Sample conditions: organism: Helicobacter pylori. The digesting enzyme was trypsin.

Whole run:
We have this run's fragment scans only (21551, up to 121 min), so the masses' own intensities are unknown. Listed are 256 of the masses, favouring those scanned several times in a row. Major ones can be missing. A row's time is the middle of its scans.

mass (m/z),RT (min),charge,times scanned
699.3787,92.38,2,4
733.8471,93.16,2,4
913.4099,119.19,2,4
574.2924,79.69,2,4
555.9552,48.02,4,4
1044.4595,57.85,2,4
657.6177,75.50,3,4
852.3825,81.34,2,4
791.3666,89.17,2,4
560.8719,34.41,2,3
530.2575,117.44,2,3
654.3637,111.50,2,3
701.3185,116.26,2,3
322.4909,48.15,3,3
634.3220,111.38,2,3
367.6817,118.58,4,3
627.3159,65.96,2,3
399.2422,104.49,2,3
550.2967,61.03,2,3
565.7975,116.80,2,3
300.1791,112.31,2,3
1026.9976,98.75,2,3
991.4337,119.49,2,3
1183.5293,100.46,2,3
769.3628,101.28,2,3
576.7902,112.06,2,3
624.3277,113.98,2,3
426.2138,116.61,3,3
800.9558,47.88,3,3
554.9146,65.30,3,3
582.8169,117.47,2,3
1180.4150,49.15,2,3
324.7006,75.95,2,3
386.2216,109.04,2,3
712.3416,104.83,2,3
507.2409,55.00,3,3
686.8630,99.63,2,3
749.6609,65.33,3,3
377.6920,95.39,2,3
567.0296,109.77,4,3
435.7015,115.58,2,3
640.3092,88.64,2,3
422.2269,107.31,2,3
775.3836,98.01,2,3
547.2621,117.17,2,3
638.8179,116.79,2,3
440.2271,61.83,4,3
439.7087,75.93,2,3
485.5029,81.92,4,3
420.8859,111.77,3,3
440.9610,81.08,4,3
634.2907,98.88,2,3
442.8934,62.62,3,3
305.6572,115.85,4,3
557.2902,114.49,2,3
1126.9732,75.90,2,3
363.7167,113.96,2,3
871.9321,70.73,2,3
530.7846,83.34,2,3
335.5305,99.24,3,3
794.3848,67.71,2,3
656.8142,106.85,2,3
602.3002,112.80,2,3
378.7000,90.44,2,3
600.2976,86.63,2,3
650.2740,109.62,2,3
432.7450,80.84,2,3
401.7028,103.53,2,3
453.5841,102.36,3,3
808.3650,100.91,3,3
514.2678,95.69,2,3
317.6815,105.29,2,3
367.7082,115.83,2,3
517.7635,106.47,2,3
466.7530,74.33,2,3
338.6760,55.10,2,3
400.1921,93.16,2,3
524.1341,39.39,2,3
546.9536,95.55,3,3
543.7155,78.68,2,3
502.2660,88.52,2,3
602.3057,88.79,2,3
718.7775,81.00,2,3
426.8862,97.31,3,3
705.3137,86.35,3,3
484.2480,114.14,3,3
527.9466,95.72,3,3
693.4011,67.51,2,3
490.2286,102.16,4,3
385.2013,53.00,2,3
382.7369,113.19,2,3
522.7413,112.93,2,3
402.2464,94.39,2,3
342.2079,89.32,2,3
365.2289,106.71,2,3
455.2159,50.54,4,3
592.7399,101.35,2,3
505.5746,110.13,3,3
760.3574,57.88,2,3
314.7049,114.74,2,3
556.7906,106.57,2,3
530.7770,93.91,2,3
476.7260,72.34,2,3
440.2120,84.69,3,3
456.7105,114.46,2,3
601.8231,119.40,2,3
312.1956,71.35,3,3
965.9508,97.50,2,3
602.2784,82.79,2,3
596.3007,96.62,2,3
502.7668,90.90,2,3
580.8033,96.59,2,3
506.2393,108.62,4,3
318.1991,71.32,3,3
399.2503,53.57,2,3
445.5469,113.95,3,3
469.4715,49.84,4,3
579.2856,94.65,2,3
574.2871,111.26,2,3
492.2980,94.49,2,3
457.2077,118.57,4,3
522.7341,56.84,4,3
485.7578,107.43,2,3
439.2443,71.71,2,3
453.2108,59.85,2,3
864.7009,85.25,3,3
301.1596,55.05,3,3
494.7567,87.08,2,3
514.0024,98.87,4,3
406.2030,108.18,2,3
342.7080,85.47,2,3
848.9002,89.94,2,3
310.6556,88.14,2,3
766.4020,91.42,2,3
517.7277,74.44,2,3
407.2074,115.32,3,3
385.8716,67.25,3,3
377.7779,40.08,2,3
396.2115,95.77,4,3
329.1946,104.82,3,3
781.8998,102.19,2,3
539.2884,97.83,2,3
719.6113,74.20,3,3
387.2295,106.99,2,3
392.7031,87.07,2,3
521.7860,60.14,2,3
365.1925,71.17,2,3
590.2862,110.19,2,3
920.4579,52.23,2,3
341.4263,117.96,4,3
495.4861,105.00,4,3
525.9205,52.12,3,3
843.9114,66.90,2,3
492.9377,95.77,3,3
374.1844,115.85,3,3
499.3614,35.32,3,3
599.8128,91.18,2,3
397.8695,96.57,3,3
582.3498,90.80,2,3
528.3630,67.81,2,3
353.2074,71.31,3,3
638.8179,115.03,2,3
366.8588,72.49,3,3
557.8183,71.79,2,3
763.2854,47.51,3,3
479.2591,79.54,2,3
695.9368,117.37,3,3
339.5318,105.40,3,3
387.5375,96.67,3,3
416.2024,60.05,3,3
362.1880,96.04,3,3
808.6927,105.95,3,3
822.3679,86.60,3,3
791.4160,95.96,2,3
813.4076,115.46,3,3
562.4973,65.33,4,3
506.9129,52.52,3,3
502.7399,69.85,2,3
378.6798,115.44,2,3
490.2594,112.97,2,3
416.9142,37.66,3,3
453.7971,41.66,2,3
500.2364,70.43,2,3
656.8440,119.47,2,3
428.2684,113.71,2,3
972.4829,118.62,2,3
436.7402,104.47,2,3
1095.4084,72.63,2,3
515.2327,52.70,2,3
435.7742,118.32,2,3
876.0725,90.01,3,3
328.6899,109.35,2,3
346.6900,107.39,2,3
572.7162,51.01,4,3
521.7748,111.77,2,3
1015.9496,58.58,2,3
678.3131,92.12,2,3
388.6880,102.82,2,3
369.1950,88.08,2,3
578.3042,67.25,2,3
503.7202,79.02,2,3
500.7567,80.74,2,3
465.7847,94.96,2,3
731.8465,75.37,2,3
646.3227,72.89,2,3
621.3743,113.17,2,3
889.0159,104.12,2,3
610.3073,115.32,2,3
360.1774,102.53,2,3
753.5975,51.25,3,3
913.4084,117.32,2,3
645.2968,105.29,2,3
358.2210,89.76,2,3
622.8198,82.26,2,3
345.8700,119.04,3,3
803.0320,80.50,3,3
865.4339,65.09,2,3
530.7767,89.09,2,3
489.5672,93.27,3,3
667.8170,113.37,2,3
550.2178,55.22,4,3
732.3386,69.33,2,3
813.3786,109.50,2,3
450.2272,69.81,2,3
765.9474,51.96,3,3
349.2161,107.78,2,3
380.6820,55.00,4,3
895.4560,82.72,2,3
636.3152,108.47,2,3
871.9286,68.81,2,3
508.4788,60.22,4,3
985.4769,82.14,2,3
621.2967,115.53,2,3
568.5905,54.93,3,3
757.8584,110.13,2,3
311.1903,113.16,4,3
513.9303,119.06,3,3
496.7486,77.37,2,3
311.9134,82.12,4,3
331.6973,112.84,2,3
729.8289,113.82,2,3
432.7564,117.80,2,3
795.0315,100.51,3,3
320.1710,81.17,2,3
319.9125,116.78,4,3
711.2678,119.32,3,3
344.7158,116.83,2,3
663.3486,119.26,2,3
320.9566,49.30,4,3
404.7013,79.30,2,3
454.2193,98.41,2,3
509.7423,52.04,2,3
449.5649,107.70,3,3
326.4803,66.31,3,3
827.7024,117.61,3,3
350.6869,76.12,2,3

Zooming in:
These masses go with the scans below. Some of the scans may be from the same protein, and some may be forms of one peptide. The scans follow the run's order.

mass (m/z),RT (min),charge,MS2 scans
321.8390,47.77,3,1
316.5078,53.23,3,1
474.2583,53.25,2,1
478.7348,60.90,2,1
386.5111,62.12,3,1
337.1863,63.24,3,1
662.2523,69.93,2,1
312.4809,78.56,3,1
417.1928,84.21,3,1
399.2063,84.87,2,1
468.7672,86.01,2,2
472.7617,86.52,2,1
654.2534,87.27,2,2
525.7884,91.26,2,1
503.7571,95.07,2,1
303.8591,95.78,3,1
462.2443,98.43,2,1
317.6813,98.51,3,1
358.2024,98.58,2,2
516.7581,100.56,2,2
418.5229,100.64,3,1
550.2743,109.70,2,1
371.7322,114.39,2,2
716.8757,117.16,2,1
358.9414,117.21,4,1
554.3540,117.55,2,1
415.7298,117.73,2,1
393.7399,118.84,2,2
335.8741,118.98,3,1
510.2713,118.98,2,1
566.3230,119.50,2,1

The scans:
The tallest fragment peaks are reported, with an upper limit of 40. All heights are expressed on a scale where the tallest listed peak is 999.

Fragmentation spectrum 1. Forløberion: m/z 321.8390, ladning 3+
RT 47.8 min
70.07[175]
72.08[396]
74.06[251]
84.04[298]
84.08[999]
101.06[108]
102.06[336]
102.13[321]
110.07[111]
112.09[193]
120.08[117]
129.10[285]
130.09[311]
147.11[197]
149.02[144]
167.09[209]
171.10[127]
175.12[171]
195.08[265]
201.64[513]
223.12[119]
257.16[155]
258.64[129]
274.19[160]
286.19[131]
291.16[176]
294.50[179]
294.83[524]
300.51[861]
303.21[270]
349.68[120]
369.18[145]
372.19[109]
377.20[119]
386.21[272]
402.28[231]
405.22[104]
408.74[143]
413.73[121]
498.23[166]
Likeliest peptide: M[+15.9949]REEVRK - 90%
Ion assignments: [(72.08, "imm(V)"), (74.06, "y1²⁺"), (84.04, "imm(E-H2O)"), (84.08, "imm(K-NH3)"), (102.06, "imm(E)"), (112.09, "imm(R-NH3)"), (129.10, "y1-H2O"), (130.09, "y1-NH3"), (147.11, "y1"), (201.64, "y3²⁺"), (257.16, "y4-H2O²⁺"), (286.19, "y2-NH3"), (300.51, "parent-CH4SO³⁺"), (303.21, "y2"), (369.18, "b3-CH4SO"), (402.28, "y3"), (408.74, "y6²⁺"), (498.23, "b4-CH4SO")]

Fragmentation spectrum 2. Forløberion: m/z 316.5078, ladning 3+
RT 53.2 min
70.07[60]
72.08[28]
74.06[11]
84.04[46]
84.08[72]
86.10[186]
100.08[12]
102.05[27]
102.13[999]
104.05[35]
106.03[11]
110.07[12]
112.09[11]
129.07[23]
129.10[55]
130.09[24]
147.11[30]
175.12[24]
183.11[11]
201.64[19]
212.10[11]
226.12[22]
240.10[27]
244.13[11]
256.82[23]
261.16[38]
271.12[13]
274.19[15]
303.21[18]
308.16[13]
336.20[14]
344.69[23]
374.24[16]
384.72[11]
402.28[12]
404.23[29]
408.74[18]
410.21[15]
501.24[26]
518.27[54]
Compared with scan 1, the neutral mass is about 15.99 Da lighter. Shared peaks include scan 1's y1, y1²⁺, y2, y3, y3²⁺ and y6²⁺.
Likeliest peptide: MREEVRK - 90%
Ion assignments: [(72.08, "imm(V)"), (74.06, "y1²⁺"), (84.04, "imm(E-H2O)"), (84.08, "imm(K-NH3)"), (102.05, "imm(E)"), (104.05, "imm(M)"), (112.09, "imm(R-NH3)"), (129.10, "y1-H2O"), (130.09, "y1-NH3"), (147.11, "y1"), (201.64, "y3²⁺"), (271.12, "b2-NH3"), (303.21, "y2"), (402.28, "y3"), (408.74, "y6²⁺")]

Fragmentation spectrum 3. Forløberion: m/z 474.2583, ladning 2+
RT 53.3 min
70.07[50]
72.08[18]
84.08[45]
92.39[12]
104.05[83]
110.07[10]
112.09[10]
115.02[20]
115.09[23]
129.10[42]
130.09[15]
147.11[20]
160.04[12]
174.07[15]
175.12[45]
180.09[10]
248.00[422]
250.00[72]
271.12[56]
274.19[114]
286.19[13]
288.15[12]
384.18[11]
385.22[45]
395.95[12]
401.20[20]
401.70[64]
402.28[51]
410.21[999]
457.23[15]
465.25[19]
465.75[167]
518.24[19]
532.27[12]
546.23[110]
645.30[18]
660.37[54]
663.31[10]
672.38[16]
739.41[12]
Likeliest peptide: MREEVRK - 85%
Ion assignments: [(72.08, "imm(V)"), (84.08, "imm(K-NH3)"), (104.05, "imm(M)"), (112.09, "imm(R-NH3)"), (129.10, "y1-H2O"), (130.09, "y1-NH3"), (147.11, "y1"), (271.12, "b2-NH3"), (286.19, "y2-NH3"), (288.15, "b2"), (385.22, "int(EVR)"), (401.20, "b6²⁺"), (402.28, "y3"), (465.25, "parent-H2O²⁺"), (465.75, "parent-NH3²⁺"), (518.24, "a4"), (546.23, "b4"), (645.30, "b5"), (660.37, "y5")]

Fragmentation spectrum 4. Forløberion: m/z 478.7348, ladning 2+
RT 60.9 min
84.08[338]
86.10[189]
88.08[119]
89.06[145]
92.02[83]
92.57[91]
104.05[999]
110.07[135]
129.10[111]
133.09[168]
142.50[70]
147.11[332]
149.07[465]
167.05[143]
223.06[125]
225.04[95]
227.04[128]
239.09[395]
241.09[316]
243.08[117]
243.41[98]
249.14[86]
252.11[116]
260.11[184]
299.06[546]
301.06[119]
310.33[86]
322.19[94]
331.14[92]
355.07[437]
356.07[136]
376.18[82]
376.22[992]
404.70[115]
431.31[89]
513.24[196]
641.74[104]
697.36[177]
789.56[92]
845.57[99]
Likeliest peptide: MQAIHNDK - 70%
Ion assignments: [(84.08, "imm(K-NH3)"), (86.10, "imm(L/I)"), (104.05, "imm(M)"), (110.07, "imm(H)"), (129.10, "y1-H2O"), (147.11, "y1"), (243.08, "b2-NH3"), (260.11, "b2"), (322.19, "int(AIH)"), (331.14, "b3"), (376.18, "y3"), (404.70, "y7-NH3²⁺"), (513.24, "y4"), (697.36, "y6")]

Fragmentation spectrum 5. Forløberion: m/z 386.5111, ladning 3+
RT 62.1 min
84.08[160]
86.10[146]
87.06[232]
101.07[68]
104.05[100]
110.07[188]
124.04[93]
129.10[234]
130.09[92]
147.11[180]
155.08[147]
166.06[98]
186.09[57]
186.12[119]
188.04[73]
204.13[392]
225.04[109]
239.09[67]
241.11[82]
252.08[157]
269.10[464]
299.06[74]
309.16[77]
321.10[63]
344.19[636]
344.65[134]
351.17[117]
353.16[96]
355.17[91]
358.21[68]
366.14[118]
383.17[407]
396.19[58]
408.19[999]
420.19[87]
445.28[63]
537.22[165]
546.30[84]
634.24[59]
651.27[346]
Likeliest peptide: MHPGNNVGM[+15.9949]GK - 99%
Ion assignments: [(84.08, "imm(K-NH3)"), (87.06, "imm(N)"), (104.05, "imm(M)"), (110.07, "imm(H)"), (129.10, "y1-H2O"), (130.09, "y1-NH3"), (147.11, "y1"), (155.08, "int(PG)"), (186.12, "y2-H2O"), (204.13, "y2"), (241.11, "a2"), (269.10, "b2"), (344.19, "y4-CH4SO"), (351.17, "y3"), (383.17, "int(PGNN)"), (408.19, "y4"), (537.22, "b5"), (634.24, "b6-NH3"), (651.27, "b6")]

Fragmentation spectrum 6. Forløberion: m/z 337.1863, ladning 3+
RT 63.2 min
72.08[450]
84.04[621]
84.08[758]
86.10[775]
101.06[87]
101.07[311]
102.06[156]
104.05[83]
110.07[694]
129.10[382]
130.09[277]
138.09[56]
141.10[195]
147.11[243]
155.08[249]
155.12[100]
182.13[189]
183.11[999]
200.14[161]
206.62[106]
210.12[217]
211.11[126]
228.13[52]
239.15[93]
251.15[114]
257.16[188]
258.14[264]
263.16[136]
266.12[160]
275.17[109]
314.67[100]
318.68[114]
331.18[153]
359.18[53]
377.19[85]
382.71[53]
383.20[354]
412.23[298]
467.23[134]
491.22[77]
Likeliest peptide: QVQELHQK - 98%
Ion assignments: [(72.08, "imm(V)"), (84.04, "imm(E-H2O)"), (84.08, "imm(K-NH3)"), (86.10, "imm(L/I)"), (101.07, "a1"), (102.06, "imm(E)"), (110.07, "imm(H)"), (129.10, "y1-H2O"), (130.09, "y1-NH3"), (138.09, "y2²⁺"), (147.11, "y1"), (200.14, "a2"), (206.62, "y3²⁺"), (210.12, "b2-H2O"), (211.11, "b2-NH3"), (228.13, "b2"), (251.15, "int(LH)"), (257.16, "y2-H2O"), (258.14, "y2-NH3"), (263.16, "y4²⁺"), (266.12, "int(HQ)"), (275.17, "y2"), (318.68, "y5-H2O²⁺"), (331.18, "parent-H2O³⁺"), (382.71, "y6-H2O²⁺"), (383.20, "y6-NH3²⁺"), (412.23, "y3"), (467.23, "b4-H2O")]

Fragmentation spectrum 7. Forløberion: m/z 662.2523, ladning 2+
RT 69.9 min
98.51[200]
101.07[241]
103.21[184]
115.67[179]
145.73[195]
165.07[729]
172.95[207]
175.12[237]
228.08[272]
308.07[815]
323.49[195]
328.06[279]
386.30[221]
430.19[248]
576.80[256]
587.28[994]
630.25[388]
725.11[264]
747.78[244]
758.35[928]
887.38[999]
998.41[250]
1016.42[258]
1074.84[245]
Likeliest peptide: M[+15.9949]C[+57.0215]EEGNGPEER - 99%
Ion assignments: [(175.12, "y1"), (308.07, "b2"), (587.28, "y5"), (630.25, "parent-CH4SO²⁺"), (758.35, "y7"), (887.38, "y8"), (998.41, "y9-H2O"), (1016.42, "y9")]

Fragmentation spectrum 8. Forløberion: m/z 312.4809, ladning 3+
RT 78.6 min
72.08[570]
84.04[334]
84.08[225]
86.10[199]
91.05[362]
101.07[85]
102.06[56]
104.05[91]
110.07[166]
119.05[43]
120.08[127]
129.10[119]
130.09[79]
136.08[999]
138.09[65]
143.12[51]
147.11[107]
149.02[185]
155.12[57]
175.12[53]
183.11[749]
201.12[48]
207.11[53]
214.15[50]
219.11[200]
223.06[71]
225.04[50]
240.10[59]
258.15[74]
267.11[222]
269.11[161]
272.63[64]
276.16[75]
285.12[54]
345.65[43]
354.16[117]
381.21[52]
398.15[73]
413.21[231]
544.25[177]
Likeliest peptide: EVYMHEK - 99%
Ion assignments: [(72.08, "imm(V)"), (84.04, "imm(E-H2O)"), (84.08, "imm(K-NH3)"), (102.06, "a1"), (104.05, "imm(M)"), (110.07, "imm(H)"), (129.10, "y1-H2O"), (130.09, "y1-NH3"), (136.08, "imm(Y)"), (147.11, "y1"), (201.12, "a2"), (207.11, "y3²⁺"), (258.15, "y2-H2O"), (269.11, "int(MH)"), (272.63, "y4²⁺"), (276.16, "y2"), (345.65, "y5-NH3²⁺"), (354.16, "y5²⁺"), (398.15, "int(MHE)"), (413.21, "y3"), (544.25, "y4")]

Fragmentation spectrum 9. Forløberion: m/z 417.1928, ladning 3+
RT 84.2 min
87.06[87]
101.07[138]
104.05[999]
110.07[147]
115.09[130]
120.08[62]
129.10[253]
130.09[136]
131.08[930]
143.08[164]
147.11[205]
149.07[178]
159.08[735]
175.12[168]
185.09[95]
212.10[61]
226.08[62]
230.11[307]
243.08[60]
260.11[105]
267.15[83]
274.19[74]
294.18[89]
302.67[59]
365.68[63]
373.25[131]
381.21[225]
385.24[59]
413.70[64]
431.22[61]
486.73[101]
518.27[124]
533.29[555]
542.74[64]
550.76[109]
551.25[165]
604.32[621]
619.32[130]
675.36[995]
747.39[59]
Likeliest peptide: MQENQTHSFK - 99%
Ion assignments: [(87.06, "imm(N)"), (101.07, "imm(Q)"), (104.05, "imm(M)"), (110.07, "imm(H)"), (120.08, "imm(F)"), (129.10, "y1-H2O"), (130.09, "y1-NH3"), (147.11, "y1"), (243.08, "b2-NH3"), (260.11, "b2"), (294.18, "y2"), (365.68, "y6-NH3²⁺"), (381.21, "y3"), (431.22, "y7²⁺"), (486.73, "y8-H2O²⁺"), (518.27, "y4"), (550.76, "y9-H2O²⁺"), (551.25, "y9-NH3²⁺"), (619.32, "y5"), (747.39, "y6")]

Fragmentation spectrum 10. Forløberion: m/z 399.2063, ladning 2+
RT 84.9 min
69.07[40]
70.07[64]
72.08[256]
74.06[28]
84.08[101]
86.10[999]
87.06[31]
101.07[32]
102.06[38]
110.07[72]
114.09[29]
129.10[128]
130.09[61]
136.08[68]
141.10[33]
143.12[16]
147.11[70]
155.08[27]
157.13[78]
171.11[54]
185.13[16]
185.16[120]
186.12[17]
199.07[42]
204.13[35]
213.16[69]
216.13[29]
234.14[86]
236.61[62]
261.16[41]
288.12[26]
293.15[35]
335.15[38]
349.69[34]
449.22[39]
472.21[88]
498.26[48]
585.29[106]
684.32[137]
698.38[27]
Likeliest peptide: IGETYSK - 90%
Ion assignments: [(74.06, "imm(T)"), (84.08, "imm(K-NH3)"), (86.10, "imm(L/I)"), (102.06, "imm(E)"), (129.10, "y1-H2O"), (130.09, "y1-NH3"), (136.08, "imm(Y)"), (143.12, "a2"), (147.11, "y1"), (171.11, "b2"), (216.13, "y2-H2O"), (234.14, "y2"), (288.12, "int(GET)"), (498.26, "y4"), (684.32, "y6")]

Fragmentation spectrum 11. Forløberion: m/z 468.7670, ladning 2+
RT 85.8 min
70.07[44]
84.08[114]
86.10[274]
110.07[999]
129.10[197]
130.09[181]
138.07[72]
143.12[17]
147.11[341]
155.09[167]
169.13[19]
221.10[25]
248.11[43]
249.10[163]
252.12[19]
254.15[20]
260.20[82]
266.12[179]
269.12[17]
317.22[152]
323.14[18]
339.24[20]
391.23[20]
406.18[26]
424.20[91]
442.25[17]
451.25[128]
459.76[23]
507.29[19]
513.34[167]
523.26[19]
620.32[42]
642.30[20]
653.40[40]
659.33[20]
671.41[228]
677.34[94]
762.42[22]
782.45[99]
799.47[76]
Likeliest peptide: HQGTPVGLK - 99%
Ion assignments: [(70.07, "imm(P)"), (84.08, "imm(K-NH3)"), (86.10, "imm(L/I)"), (110.07, "imm(H)"), (129.10, "y1-H2O"), (130.09, "y1-NH3"), (147.11, "y1"), (248.11, "b2-H2O"), (249.10, "b2-NH3"), (252.12, "b5-H2O²⁺"), (254.15, "int(PVG)"), (260.20, "y2"), (266.12, "b2"), (317.22, "y3"), (323.14, "b3"), (391.23, "y8-H2O²⁺"), (406.18, "b4-H2O"), (424.20, "b4"), (459.76, "parent-H2O²⁺"), (513.34, "y5"), (620.32, "b6"), (653.40, "y7-H2O"), (659.33, "b7-H2O"), (671.41, "y7"), (677.34, "b7"), (782.45, "y8-NH3"), (799.47, "y8")]

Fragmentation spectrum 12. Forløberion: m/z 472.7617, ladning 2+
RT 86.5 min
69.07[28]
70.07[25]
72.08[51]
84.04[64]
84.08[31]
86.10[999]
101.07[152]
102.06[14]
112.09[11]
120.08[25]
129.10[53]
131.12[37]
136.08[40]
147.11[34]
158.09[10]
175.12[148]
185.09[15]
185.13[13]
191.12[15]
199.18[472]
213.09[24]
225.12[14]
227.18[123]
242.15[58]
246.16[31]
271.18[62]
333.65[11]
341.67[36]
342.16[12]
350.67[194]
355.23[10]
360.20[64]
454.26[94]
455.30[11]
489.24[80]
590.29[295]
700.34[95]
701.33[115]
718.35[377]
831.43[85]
Likeliest peptide: ILQTENAR - 99%
Ion assignments: [(84.04, "imm(E-H2O)"), (86.10, "imm(L/I)"), (101.07, "imm(Q)"), (102.06, "imm(E)"), (112.09, "imm(R-NH3)"), (158.09, "y1-NH3"), (175.12, "y1"), (199.18, "a2"), (227.18, "b2"), (242.15, "int(LQ)"), (246.16, "y2"), (350.67, "y6-H2O²⁺"), (355.23, "b3"), (360.20, "y3"), (489.24, "y4"), (590.29, "y5"), (700.34, "y6-H2O"), (701.33, "y6-NH3"), (718.35, "y6"), (831.43, "y7")]

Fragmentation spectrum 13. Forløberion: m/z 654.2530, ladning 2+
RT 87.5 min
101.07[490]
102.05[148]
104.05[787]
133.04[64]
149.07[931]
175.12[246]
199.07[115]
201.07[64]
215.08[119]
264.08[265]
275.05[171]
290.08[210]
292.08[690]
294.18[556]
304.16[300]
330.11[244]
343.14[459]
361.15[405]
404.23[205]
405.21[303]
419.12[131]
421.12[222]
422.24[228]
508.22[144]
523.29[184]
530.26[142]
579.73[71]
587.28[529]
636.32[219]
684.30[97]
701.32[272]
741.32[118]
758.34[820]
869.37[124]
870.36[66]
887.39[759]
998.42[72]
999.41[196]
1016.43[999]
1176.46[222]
Compared with scan 7, this peptide measures about 16.00 Da lighter. Shared peaks include scan 7's y1, y5, y7, y8 and y9. Shifted by that mass: that scan's b2 to 292.08.
Likeliest peptide: MC[+57.0215]EEGNGPEER - 99%
Ion assignments: [(102.05, "imm(E)"), (104.05, "imm(M)"), (133.04, "imm(C(cam))"), (175.12, "y1"), (264.08, "a2"), (290.08, "int(C[+57.0215]E)"), (292.08, "b2"), (304.16, "y2"), (419.12, "int(C[+57.0215]EE)"), (421.12, "b3"), (530.26, "y4"), (579.73, "y10-H2O²⁺"), (587.28, "y5"), (684.30, "y6-NH3"), (701.32, "y6"), (741.32, "y7-NH3"), (758.34, "y7"), (869.37, "y8-H2O"), (870.36, "y8-NH3"), (887.39, "y8"), (998.42, "y9-H2O"), (999.41, "y9-NH3"), (1016.43, "y9"), (1176.46, "y10")]

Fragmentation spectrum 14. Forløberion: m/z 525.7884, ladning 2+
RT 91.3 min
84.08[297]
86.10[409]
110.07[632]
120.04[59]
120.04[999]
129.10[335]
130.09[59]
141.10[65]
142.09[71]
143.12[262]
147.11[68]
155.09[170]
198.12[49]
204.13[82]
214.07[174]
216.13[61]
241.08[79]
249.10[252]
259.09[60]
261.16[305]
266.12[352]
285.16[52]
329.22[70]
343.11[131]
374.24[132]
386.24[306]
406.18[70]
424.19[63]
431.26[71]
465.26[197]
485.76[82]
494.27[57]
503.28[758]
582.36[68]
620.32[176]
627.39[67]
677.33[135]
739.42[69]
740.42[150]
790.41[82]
Relative to scan 11, the neutral mass is about 114.04 Da heavier. Shared peaks include that scan's b2, b4, b6 and b7. Moved by the same mass: that scan's y1 to 261.16 (y2 here), y2 to 374.24 (y3 here), y3 to 431.26 (y4 here), y5 to 627.39 (y6 here).
Likeliest peptide: HQGTPVGLKN - 99%
Ion assignments: [(84.08, "imm(K-NH3)"), (86.10, "imm(L/I)"), (110.07, "imm(H)"), (249.10, "b2-NH3"), (261.16, "y2"), (266.12, "b2"), (374.24, "y3"), (406.18, "b4-H2O"), (424.19, "b4"), (431.26, "y4"), (620.32, "b6"), (627.39, "y6"), (677.33, "b7")]

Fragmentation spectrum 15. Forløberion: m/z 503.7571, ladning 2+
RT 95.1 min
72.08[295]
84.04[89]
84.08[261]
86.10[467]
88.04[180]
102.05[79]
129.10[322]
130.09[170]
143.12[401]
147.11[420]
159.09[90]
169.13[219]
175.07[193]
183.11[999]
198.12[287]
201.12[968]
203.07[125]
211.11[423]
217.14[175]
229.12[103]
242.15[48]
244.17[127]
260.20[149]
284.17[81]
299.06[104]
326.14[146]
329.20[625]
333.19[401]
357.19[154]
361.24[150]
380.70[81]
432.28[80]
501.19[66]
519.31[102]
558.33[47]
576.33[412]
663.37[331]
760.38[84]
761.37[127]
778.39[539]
Likeliest peptide: EVDSGSATLK - 99%
Ion assignments: [(72.08, "imm(V)"), (84.04, "imm(E-H2O)"), (84.08, "imm(K-NH3)"), (86.10, "imm(L/I)"), (88.04, "imm(D)"), (102.05, "a1"), (129.10, "y1-H2O"), (130.09, "y1-NH3"), (147.11, "y1"), (175.07, "int(DS-CO)"), (201.12, "a2"), (203.07, "int(DS)"), (211.11, "b2-H2O"), (229.12, "b2"), (260.20, "y2"), (326.14, "b3-H2O"), (361.24, "y3"), (380.70, "y8-H2O²⁺"), (432.28, "y4"), (519.31, "y5"), (558.33, "y6-H2O"), (576.33, "y6"), (663.37, "y7"), (760.38, "y8-H2O"), (761.37, "y8-NH3"), (778.39, "y8")]

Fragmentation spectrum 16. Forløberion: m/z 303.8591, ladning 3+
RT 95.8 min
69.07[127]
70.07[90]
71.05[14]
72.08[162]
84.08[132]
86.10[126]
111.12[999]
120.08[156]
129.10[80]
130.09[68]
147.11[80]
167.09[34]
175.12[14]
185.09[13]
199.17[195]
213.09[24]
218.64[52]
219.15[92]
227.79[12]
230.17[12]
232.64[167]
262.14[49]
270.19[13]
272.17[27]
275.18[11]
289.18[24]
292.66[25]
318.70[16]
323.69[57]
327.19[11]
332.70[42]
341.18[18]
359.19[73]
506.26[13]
Likeliest peptide: RLH[+57.0215]LSVK - 85%; or [+57.0215]-RLHLSVK - 5%
Too few site-determining ions to place the modification firmly.
Ion assignments (top candidate): [(72.08, "imm(V)"), (84.08, "imm(K-NH3)"), (86.10, "imm(L/I)"), (129.10, "y1-H2O"), (130.09, "y1-NH3"), (147.11, "y1"), (232.64, "b3²⁺"), (270.19, "b2"), (289.18, "b4²⁺"), (323.69, "b5-H2O²⁺"), (332.70, "b5²⁺")]

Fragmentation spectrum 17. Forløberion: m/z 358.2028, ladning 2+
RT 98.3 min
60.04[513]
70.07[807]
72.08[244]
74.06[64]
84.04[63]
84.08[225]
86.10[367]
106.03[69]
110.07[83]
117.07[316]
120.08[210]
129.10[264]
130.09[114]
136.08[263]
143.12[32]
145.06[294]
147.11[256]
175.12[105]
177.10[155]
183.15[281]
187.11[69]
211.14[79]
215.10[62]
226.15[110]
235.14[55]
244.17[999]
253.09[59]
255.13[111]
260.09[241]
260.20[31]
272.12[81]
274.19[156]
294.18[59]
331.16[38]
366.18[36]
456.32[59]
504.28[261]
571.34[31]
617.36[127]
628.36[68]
Likeliest peptide: SGDVIPK - 99%
Ion assignments: [(60.04, "a1"), (70.07, "imm(P)"), (72.08, "imm(V)"), (84.08, "imm(K-NH3)"), (86.10, "imm(L/I)"), (117.07, "a2"), (129.10, "y1-H2O"), (130.09, "y1-NH3"), (145.06, "b2"), (147.11, "y1"), (183.15, "int(IP-CO)"), (187.11, "int(DV-CO)"), (211.14, "int(IP)"), (215.10, "int(DV)"), (226.15, "y2-H2O"), (244.17, "y2"), (260.09, "b3"), (272.12, "int(GDV)"), (456.32, "y4"), (571.34, "y5"), (628.36, "y6")]

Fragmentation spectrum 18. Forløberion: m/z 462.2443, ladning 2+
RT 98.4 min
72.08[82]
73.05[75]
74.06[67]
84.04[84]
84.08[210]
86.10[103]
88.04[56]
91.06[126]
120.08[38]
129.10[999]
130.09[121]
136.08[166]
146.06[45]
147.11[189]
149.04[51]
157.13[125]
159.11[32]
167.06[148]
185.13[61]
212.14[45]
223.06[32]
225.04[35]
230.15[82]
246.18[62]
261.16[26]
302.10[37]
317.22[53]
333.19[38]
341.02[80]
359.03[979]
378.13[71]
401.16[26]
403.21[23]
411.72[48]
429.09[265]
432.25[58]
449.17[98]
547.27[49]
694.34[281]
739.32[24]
Likeliest peptide: TKFDDAVK - 99%
Ion assignments: [(72.08, "imm(V)"), (74.06, "a1"), (84.08, "imm(K-NH3)"), (88.04, "imm(D)"), (120.08, "imm(F)"), (129.10, "y1-H2O"), (130.09, "y1-NH3"), (147.11, "y1"), (212.14, "b2-H2O"), (230.15, "b2"), (246.18, "y2"), (302.10, "int(DDA)"), (317.22, "y3"), (378.13, "int(FDD)"), (403.21, "y7-NH3²⁺"), (411.72, "y7²⁺"), (432.25, "y4"), (449.17, "int(FDDA)"), (547.27, "y5"), (694.34, "y6")]

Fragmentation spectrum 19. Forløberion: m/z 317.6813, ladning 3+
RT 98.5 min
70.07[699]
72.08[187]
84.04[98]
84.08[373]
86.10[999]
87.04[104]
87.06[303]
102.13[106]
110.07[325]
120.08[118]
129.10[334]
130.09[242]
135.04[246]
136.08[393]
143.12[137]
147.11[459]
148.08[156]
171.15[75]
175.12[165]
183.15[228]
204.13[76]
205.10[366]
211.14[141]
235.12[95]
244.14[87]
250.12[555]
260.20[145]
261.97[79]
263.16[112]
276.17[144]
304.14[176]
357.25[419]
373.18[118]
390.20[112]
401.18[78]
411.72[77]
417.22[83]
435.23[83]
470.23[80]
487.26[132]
Likeliest peptide: no reliable match

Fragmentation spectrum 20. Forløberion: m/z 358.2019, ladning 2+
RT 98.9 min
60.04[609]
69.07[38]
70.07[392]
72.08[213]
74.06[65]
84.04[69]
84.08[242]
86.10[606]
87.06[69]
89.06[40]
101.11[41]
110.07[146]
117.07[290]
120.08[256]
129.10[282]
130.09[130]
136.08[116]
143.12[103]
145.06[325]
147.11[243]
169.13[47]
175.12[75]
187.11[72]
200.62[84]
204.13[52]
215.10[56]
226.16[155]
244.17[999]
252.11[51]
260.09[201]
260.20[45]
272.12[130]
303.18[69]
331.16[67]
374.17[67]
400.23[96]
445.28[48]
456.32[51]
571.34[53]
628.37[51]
Same precursor as scan 17. The peaks in common include scan 17's b2, b3, y1, y2, y4, y5 and y6.
Likeliest peptide: SGDVIPK - 99%
Ion assignments: [(60.04, "a1"), (70.07, "imm(P)"), (72.08, "imm(V)"), (84.08, "imm(K-NH3)"), (86.10, "imm(L/I)"), (101.11, "imm(K)"), (117.07, "a2"), (129.10, "y1-H2O"), (130.09, "y1-NH3"), (145.06, "b2"), (147.11, "y1"), (187.11, "int(DV-CO)"), (215.10, "int(DV)"), (226.16, "y2-H2O"), (244.17, "y2"), (260.09, "b3"), (272.12, "int(GDV)"), (456.32, "y4"), (571.34, "y5"), (628.37, "y6")]

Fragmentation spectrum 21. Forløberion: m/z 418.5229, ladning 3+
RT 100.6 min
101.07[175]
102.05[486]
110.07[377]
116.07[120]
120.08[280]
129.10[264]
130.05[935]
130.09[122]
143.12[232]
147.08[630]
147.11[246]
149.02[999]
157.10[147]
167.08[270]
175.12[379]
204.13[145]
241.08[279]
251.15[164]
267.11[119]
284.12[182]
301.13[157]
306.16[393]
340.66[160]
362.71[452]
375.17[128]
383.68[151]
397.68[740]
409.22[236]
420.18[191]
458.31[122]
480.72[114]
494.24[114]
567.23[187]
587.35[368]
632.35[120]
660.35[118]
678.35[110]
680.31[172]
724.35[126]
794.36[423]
Likeliest peptide: HYHELNPSEQ - 99%
Ion assignments: [(101.07, "imm(Q)"), (102.05, "imm(E)"), (110.07, "imm(H)"), (130.05, "y1-NH3"), (147.08, "y1"), (284.12, "b4²⁺"), (301.13, "b2"), (340.66, "b5²⁺"), (397.68, "b6²⁺"), (420.18, "b3-H2O"), (480.72, "b8-H2O²⁺"), (494.24, "int(HELN)"), (567.23, "b4"), (680.31, "b5"), (794.36, "b6")]

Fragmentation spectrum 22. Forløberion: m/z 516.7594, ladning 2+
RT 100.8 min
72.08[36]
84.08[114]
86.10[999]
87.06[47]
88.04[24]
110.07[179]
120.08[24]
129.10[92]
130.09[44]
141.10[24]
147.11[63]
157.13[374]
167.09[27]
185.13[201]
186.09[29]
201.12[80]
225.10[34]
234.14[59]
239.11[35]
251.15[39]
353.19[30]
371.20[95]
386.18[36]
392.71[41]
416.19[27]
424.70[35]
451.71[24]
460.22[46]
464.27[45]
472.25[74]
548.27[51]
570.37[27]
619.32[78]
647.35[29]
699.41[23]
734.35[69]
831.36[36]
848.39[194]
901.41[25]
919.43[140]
Likeliest peptide: IANDFTHSK - 99%
Ion assignments: [(84.08, "imm(K-NH3)"), (86.10, "imm(L/I)"), (87.06, "imm(N)"), (88.04, "imm(D)"), (110.07, "imm(H)"), (120.08, "imm(F)"), (129.10, "y1-H2O"), (130.09, "y1-NH3"), (147.11, "y1"), (157.13, "a2"), (185.13, "b2"), (186.09, "int(AN)"), (225.10, "int(HS)"), (234.14, "y2"), (239.11, "int(TH)"), (353.19, "y3-H2O"), (371.20, "y3"), (386.18, "int(FTH)"), (416.19, "y7-NH3²⁺"), (424.70, "y7²⁺"), (451.71, "y8-NH3²⁺"), (460.22, "y8²⁺"), (472.25, "y4"), (619.32, "y5"), (734.35, "y6"), (831.36, "y7-NH3"), (848.39, "y7"), (901.41, "y8-H2O"), (919.43, "y8")]

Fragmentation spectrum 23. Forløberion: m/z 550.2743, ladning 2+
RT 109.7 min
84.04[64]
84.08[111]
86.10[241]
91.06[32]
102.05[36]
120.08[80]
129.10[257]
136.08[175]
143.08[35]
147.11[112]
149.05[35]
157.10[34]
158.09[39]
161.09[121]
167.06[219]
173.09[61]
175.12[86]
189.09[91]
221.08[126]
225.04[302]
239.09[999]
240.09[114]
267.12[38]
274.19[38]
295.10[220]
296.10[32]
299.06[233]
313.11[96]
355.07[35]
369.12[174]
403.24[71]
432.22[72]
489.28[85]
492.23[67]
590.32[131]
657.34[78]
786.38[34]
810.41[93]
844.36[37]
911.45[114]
Likeliest peptide: no peptide assigned

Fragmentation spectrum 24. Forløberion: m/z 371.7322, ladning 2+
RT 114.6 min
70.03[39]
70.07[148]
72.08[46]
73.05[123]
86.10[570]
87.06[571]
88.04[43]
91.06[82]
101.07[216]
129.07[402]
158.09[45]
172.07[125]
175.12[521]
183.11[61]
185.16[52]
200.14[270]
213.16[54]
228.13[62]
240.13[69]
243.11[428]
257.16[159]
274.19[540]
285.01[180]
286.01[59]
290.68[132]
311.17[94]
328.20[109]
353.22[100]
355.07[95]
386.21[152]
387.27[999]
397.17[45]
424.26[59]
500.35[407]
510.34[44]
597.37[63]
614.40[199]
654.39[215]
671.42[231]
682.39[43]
Likeliest peptide: AGNIIVR - 99%
Ion assignments: [(72.08, "imm(V)"), (86.10, "imm(L/I)"), (87.06, "imm(N)"), (101.07, "a2"), (129.07, "b2"), (158.09, "y1-NH3"), (172.07, "int(GN)"), (175.12, "y1"), (185.16, "int(IV-CO)"), (200.14, "int(NI-CO)"), (213.16, "int(IV)"), (228.13, "int(NI)"), (243.11, "b3"), (257.16, "y2-NH3"), (274.19, "y2"), (387.27, "y3"), (500.35, "y4"), (597.37, "y5-NH3"), (614.40, "y5"), (654.39, "y6-NH3"), (671.42, "y6")]

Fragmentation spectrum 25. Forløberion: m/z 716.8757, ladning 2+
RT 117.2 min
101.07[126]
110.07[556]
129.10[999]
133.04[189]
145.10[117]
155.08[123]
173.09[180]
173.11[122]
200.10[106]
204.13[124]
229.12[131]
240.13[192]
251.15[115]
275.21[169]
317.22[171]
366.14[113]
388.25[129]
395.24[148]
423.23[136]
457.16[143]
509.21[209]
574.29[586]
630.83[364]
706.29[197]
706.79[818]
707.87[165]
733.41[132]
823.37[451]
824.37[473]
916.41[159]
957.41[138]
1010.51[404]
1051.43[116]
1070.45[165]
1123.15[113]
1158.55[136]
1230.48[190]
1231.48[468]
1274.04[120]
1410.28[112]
Likeliest peptide: ATLHNYSEIEKK - 99%
Ion assignments: [(110.07, "imm(H)"), (129.10, "y1-H2O"), (145.10, "a2"), (155.08, "b2-H2O"), (173.09, "b2"), (275.21, "y2"), (395.24, "a4"), (423.23, "b4"), (574.29, "y9²⁺"), (630.83, "y10²⁺"), (707.87, "parent-H2O²⁺"), (733.41, "y6"), (916.41, "b8"), (1010.51, "y8"), (1158.55, "b10")]

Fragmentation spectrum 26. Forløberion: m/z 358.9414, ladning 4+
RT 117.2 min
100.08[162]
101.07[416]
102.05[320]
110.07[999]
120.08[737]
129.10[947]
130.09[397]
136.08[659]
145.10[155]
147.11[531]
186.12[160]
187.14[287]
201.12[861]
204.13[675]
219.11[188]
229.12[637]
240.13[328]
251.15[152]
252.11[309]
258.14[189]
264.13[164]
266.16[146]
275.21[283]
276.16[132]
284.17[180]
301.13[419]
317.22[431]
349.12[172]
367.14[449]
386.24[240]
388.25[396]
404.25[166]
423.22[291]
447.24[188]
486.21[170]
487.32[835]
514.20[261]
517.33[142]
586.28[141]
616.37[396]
Likeliest peptide: ATLHNYSEIEKK - 90%
Ion assignments: [(102.05, "imm(E)"), (110.07, "imm(H)"), (129.10, "y1-H2O"), (130.09, "y1-NH3"), (136.08, "imm(Y)"), (145.10, "a2"), (147.11, "y1"), (275.21, "y2"), (386.24, "y3-H2O"), (404.25, "y3"), (517.33, "y4")]

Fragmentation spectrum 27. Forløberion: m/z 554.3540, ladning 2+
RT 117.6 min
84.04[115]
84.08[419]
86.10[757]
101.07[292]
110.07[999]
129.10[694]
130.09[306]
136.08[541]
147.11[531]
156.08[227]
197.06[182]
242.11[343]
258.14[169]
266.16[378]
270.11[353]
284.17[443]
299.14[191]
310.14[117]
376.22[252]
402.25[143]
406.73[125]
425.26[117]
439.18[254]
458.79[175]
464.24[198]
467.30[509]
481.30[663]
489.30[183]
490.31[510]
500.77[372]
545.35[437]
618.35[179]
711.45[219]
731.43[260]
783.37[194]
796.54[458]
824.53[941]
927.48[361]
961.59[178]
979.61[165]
Likeliest peptide: RKLELALHK - 90%
Ion assignments: [(84.04, "imm(E-H2O)"), (84.08, "imm(K-NH3)"), (86.10, "imm(L/I)"), (110.07, "imm(H)"), (129.10, "y1-H2O"), (130.09, "y1-NH3"), (147.11, "y1"), (266.16, "y2-H2O"), (284.17, "y2"), (481.30, "b8²⁺"), (545.35, "parent-H2O²⁺"), (711.45, "b6"), (796.54, "a7"), (824.53, "b7"), (961.59, "b8")]

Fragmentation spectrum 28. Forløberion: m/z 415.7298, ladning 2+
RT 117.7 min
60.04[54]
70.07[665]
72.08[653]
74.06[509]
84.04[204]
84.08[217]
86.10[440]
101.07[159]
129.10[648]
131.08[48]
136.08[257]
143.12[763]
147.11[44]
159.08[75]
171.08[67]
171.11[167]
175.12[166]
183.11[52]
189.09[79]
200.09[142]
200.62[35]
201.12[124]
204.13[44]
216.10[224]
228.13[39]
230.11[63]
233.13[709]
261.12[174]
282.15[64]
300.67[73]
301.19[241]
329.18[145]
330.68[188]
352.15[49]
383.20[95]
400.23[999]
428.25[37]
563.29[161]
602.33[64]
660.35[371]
Likeliest peptide: AVPYPQR - 55%
Ion assignments: [(70.07, "imm(P)"), (72.08, "imm(V)"), (84.04, "imm(Q-NH3)"), (101.07, "imm(Q)"), (136.08, "imm(Y)"), (143.12, "a2"), (171.11, "b2"), (175.12, "y1"), (233.13, "int(PY-CO)"), (261.12, "int(PY)"), (282.15, "y4²⁺"), (330.68, "y5²⁺"), (383.20, "y3-NH3"), (400.23, "y3"), (563.29, "y4"), (660.35, "y5")]

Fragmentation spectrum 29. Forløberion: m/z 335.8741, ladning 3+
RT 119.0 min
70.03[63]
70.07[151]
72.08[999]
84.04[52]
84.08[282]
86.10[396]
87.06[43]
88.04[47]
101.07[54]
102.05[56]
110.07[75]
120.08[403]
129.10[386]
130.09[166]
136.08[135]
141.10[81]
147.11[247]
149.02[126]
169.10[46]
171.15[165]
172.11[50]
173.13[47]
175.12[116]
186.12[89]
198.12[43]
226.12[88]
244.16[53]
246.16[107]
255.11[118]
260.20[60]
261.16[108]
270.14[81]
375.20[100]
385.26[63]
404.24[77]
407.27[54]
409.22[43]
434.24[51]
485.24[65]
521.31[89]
Likeliest peptide: VVTK[+57.0215]FINK - 50%; or [+57.0215]-VVTKFINK - 20%
Too few site-determining ions to place the modification firmly.
Ion assignments (top candidate): [(72.08, "imm(V)"), (84.08, "imm(K-NH3)"), (86.10, "imm(L/I)"), (87.06, "imm(N)"), (120.08, "imm(F)"), (129.10, "y1-H2O"), (130.09, "y1-NH3"), (147.11, "y1"), (171.15, "a2"), (261.16, "y2"), (375.20, "int(FIN)"), (404.24, "y6²⁺"), (434.24, "int(TK[+57.0215]F)"), (521.31, "y4")]

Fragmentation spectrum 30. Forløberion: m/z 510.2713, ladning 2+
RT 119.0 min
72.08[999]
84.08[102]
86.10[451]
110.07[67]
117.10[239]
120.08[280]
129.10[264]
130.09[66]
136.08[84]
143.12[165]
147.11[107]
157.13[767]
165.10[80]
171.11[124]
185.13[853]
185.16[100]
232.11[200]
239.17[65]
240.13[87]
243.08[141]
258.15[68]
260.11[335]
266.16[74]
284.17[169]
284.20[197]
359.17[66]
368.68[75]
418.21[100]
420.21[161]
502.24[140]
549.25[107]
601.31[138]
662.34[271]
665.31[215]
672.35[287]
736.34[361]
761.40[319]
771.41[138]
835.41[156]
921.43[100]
Likeliest peptide: ALVAYAM[+15.9949]HK - 99%
Ion assignments: [(72.08, "imm(V)"), (84.08, "imm(K-NH3)"), (86.10, "imm(L/I)"), (110.07, "imm(H)"), (129.10, "y1-H2O"), (130.09, "y1-NH3"), (136.08, "imm(Y)"), (143.12, "int(VA-CO)"), (147.11, "y1"), (157.13, "a2"), (171.11, "int(VA)"), (185.13, "b2"), (266.16, "y2-H2O"), (284.17, "y2"), (284.20, "b3"), (368.68, "y6²⁺"), (418.21, "y7²⁺"), (502.24, "y4"), (601.31, "y5-CH4SO"), (665.31, "y5"), (672.35, "y6-CH4SO"), (736.34, "y6"), (771.41, "y7-CH4SO"), (835.41, "y7")]
Likely interfering peptide: VC[+57.0215]VIESGEK/2 at m/z 510.76, with b2 260.11, b3 359.17, y4 420.21, y5 549.25, y6 662.34, y7 761.40, y8 921.43

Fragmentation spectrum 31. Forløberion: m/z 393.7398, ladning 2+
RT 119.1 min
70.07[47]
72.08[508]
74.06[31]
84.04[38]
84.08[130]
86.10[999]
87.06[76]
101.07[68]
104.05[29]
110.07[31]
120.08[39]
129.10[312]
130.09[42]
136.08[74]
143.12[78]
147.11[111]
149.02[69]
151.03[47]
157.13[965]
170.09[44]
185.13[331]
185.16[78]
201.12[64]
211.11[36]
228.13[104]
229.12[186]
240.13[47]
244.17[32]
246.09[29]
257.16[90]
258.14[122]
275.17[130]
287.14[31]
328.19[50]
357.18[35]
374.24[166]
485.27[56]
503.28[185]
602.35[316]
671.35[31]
Likeliest peptide: ALVEVQK - 95%
Ion assignments: [(72.08, "imm(V)"), (84.04, "imm(E-H2O)"), (84.08, "imm(K-NH3)"), (86.10, "imm(L/I)"), (101.07, "imm(Q)"), (129.10, "y1-H2O"), (130.09, "y1-NH3"), (147.11, "y1"), (157.13, "a2"), (185.13, "b2"), (201.12, "int(VE-CO)"), (211.11, "int(VE-H2O)"), (228.13, "int(VQ)"), (229.12, "int(VE)"), (257.16, "y2-H2O"), (258.14, "y2-NH3"), (275.17, "y2"), (328.19, "int(VEV)"), (357.18, "int(EVQ)"), (374.24, "y3"), (485.27, "y4-H2O"), (503.28, "y4"), (602.35, "y5")]

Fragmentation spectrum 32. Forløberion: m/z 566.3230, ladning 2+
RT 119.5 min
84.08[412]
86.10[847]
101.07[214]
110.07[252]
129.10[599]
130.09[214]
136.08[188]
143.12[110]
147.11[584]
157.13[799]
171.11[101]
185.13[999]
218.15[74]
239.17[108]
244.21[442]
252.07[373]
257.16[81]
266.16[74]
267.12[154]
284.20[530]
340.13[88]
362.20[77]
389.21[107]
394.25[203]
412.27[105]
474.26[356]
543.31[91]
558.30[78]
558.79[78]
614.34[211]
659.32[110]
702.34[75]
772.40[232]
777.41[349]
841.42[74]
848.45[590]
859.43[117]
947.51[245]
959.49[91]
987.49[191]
Against scan 30, the neutral mass is about 112.10 Da heavier. The peaks in common include that scan's b2, b3 and y1. Moved by the same mass, divided by the ion's charge: scan 30's y4 to 614.34 (y5 here), y5 to 777.41 (y6 here), y6 to 848.45 (y7 here), y7 to 947.51 (y8 here), y7²⁺ to 474.26 (y8²⁺ here).
Likeliest peptide: ALVAYAMHKK - 99%
Ion assignments: [(84.08, "imm(K-NH3)"), (86.10, "imm(L/I)"), (110.07, "imm(H)"), (129.10, "y1-H2O"), (130.09, "y1-NH3"), (136.08, "imm(Y)"), (143.12, "int(VA-CO)"), (147.11, "y1"), (157.13, "a2"), (171.11, "int(VA)"), (185.13, "b2"), (266.16, "int(HK)"), (284.20, "b3"), (389.21, "y6²⁺"), (412.27, "y3"), (474.26, "y8²⁺"), (543.31, "y4"), (614.34, "y5"), (777.41, "y6"), (848.45, "y7"), (947.51, "y8")]

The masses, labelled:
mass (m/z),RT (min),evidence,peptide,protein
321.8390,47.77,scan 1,M[+15.9949]REEVRK,DUF1104 domain-containing protein (A0AAD1DAZ3)
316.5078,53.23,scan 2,MREEVRK,DUF1104 domain-containing protein (A0AAD1DAZ3)
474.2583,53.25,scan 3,MREEVRK,DUF1104 domain-containing protein (A0AAD1DAZ3)
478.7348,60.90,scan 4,MQAIHNDK (uncertain),"fliE, if the peptide is right"
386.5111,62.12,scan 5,MHPGNNVGM[+15.9949]GK,rpmA
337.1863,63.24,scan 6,QVQELHQK,a variant or close relative of DUF2130 domain-containing protein (A0AAE7TRG5)
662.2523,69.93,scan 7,M[+15.9949]C[+57.0215]EEGNGPEER,Outer membrane beta-barrel protein (A0AAE7TRR2)
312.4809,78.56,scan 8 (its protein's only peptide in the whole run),EVYMHEK,arsR (rests on one peptide)
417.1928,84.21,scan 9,MQENQTHSFK,DUF2130 domain-containing protein (A0AAE7TRG5)
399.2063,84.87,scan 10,IGETYSK,Secreted protein (A0A377IS38)
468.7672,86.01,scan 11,HQGTPVGLK,rplY
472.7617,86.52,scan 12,ILQTENAR,Secreted protein (A0A377IS38)
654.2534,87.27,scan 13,MC[+57.0215]EEGNGPEER,Outer membrane beta-barrel protein (A0AAE7TRR2)
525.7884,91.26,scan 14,HQGTPVGLKN,rplY
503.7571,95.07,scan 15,EVDSGSATLK,trpB (or a close relative)
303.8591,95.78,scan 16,RLH[+57.0215]LSVK (site uncertain),ndk
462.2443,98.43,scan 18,TKFDDAVK,DUF2130 domain-containing protein (A0AAE7TRG5)
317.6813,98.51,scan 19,unknown,-
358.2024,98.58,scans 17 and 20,SGDVIPK,ligA
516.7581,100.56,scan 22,IANDFTHSK,a variant or close relative of Competence protein (A0A024C9F8)
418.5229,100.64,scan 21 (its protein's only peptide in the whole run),HYHELNPSEQ,1-acyl-sn-glycerol-3-phosphate acyltransferase (A0A0K9MWE7) (rests on one peptide)
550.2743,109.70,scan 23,unknown,-
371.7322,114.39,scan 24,AGNIIVR,rpmA
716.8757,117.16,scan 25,ATLHNYSEIEKK,ligA
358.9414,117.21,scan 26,ATLHNYSEIEKK,ligA
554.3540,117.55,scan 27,RKLELALHK,HP_1445 (or a close relative)
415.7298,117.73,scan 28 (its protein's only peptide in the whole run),AVPYPQR (uncertain),"CSN2 of Bos taurus, a contaminant, if the peptide is right (rests on one peptide)"
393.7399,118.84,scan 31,ALVEVQK,HP_0285
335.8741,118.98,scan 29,VVTK[+57.0215]FINK (only a guess),"rpsG, if the peptide is right"
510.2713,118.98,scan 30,ALVAYAM[+15.9949]HK,rplC
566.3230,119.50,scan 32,ALVAYAMHKK,rplC

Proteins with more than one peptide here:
- Scans 5 and 24: 2 peptides of Large ribosomal subunit protein bL27 (rpmA, P56050). These scans cover residues 33-39 and 45-55 of its 88 residues.
- Scans 6, 9 and 18: 3 peptides of DUF2130 domain-containing protein (HG562_05560, A0AAE7TRG5) or of its close relatives.
- Scans 10 and 12: 2 peptides of Secreted protein (NCTC13338_01250, A0A377IS38). These scans cover residues 53-60 and 123-129 of its 228 residues.
- Scans 11 and 14: 2 peptides of Large ribosomal subunit protein bL25 (rplY, P56078). These scans cover residues 104-113 of its 178 residues.
- Scans 17, 20, 25 and 26: 2 peptides of DNA ligase (ligA, A0AB37UZX3). These scans cover residues 348-359 and 372-378 of its 656 residues.
- Scans 30 and 32: 2 peptides of Large ribosomal subunit protein uL3 (rplC, P56031). These scans cover residues 39-48 of its 191 residues.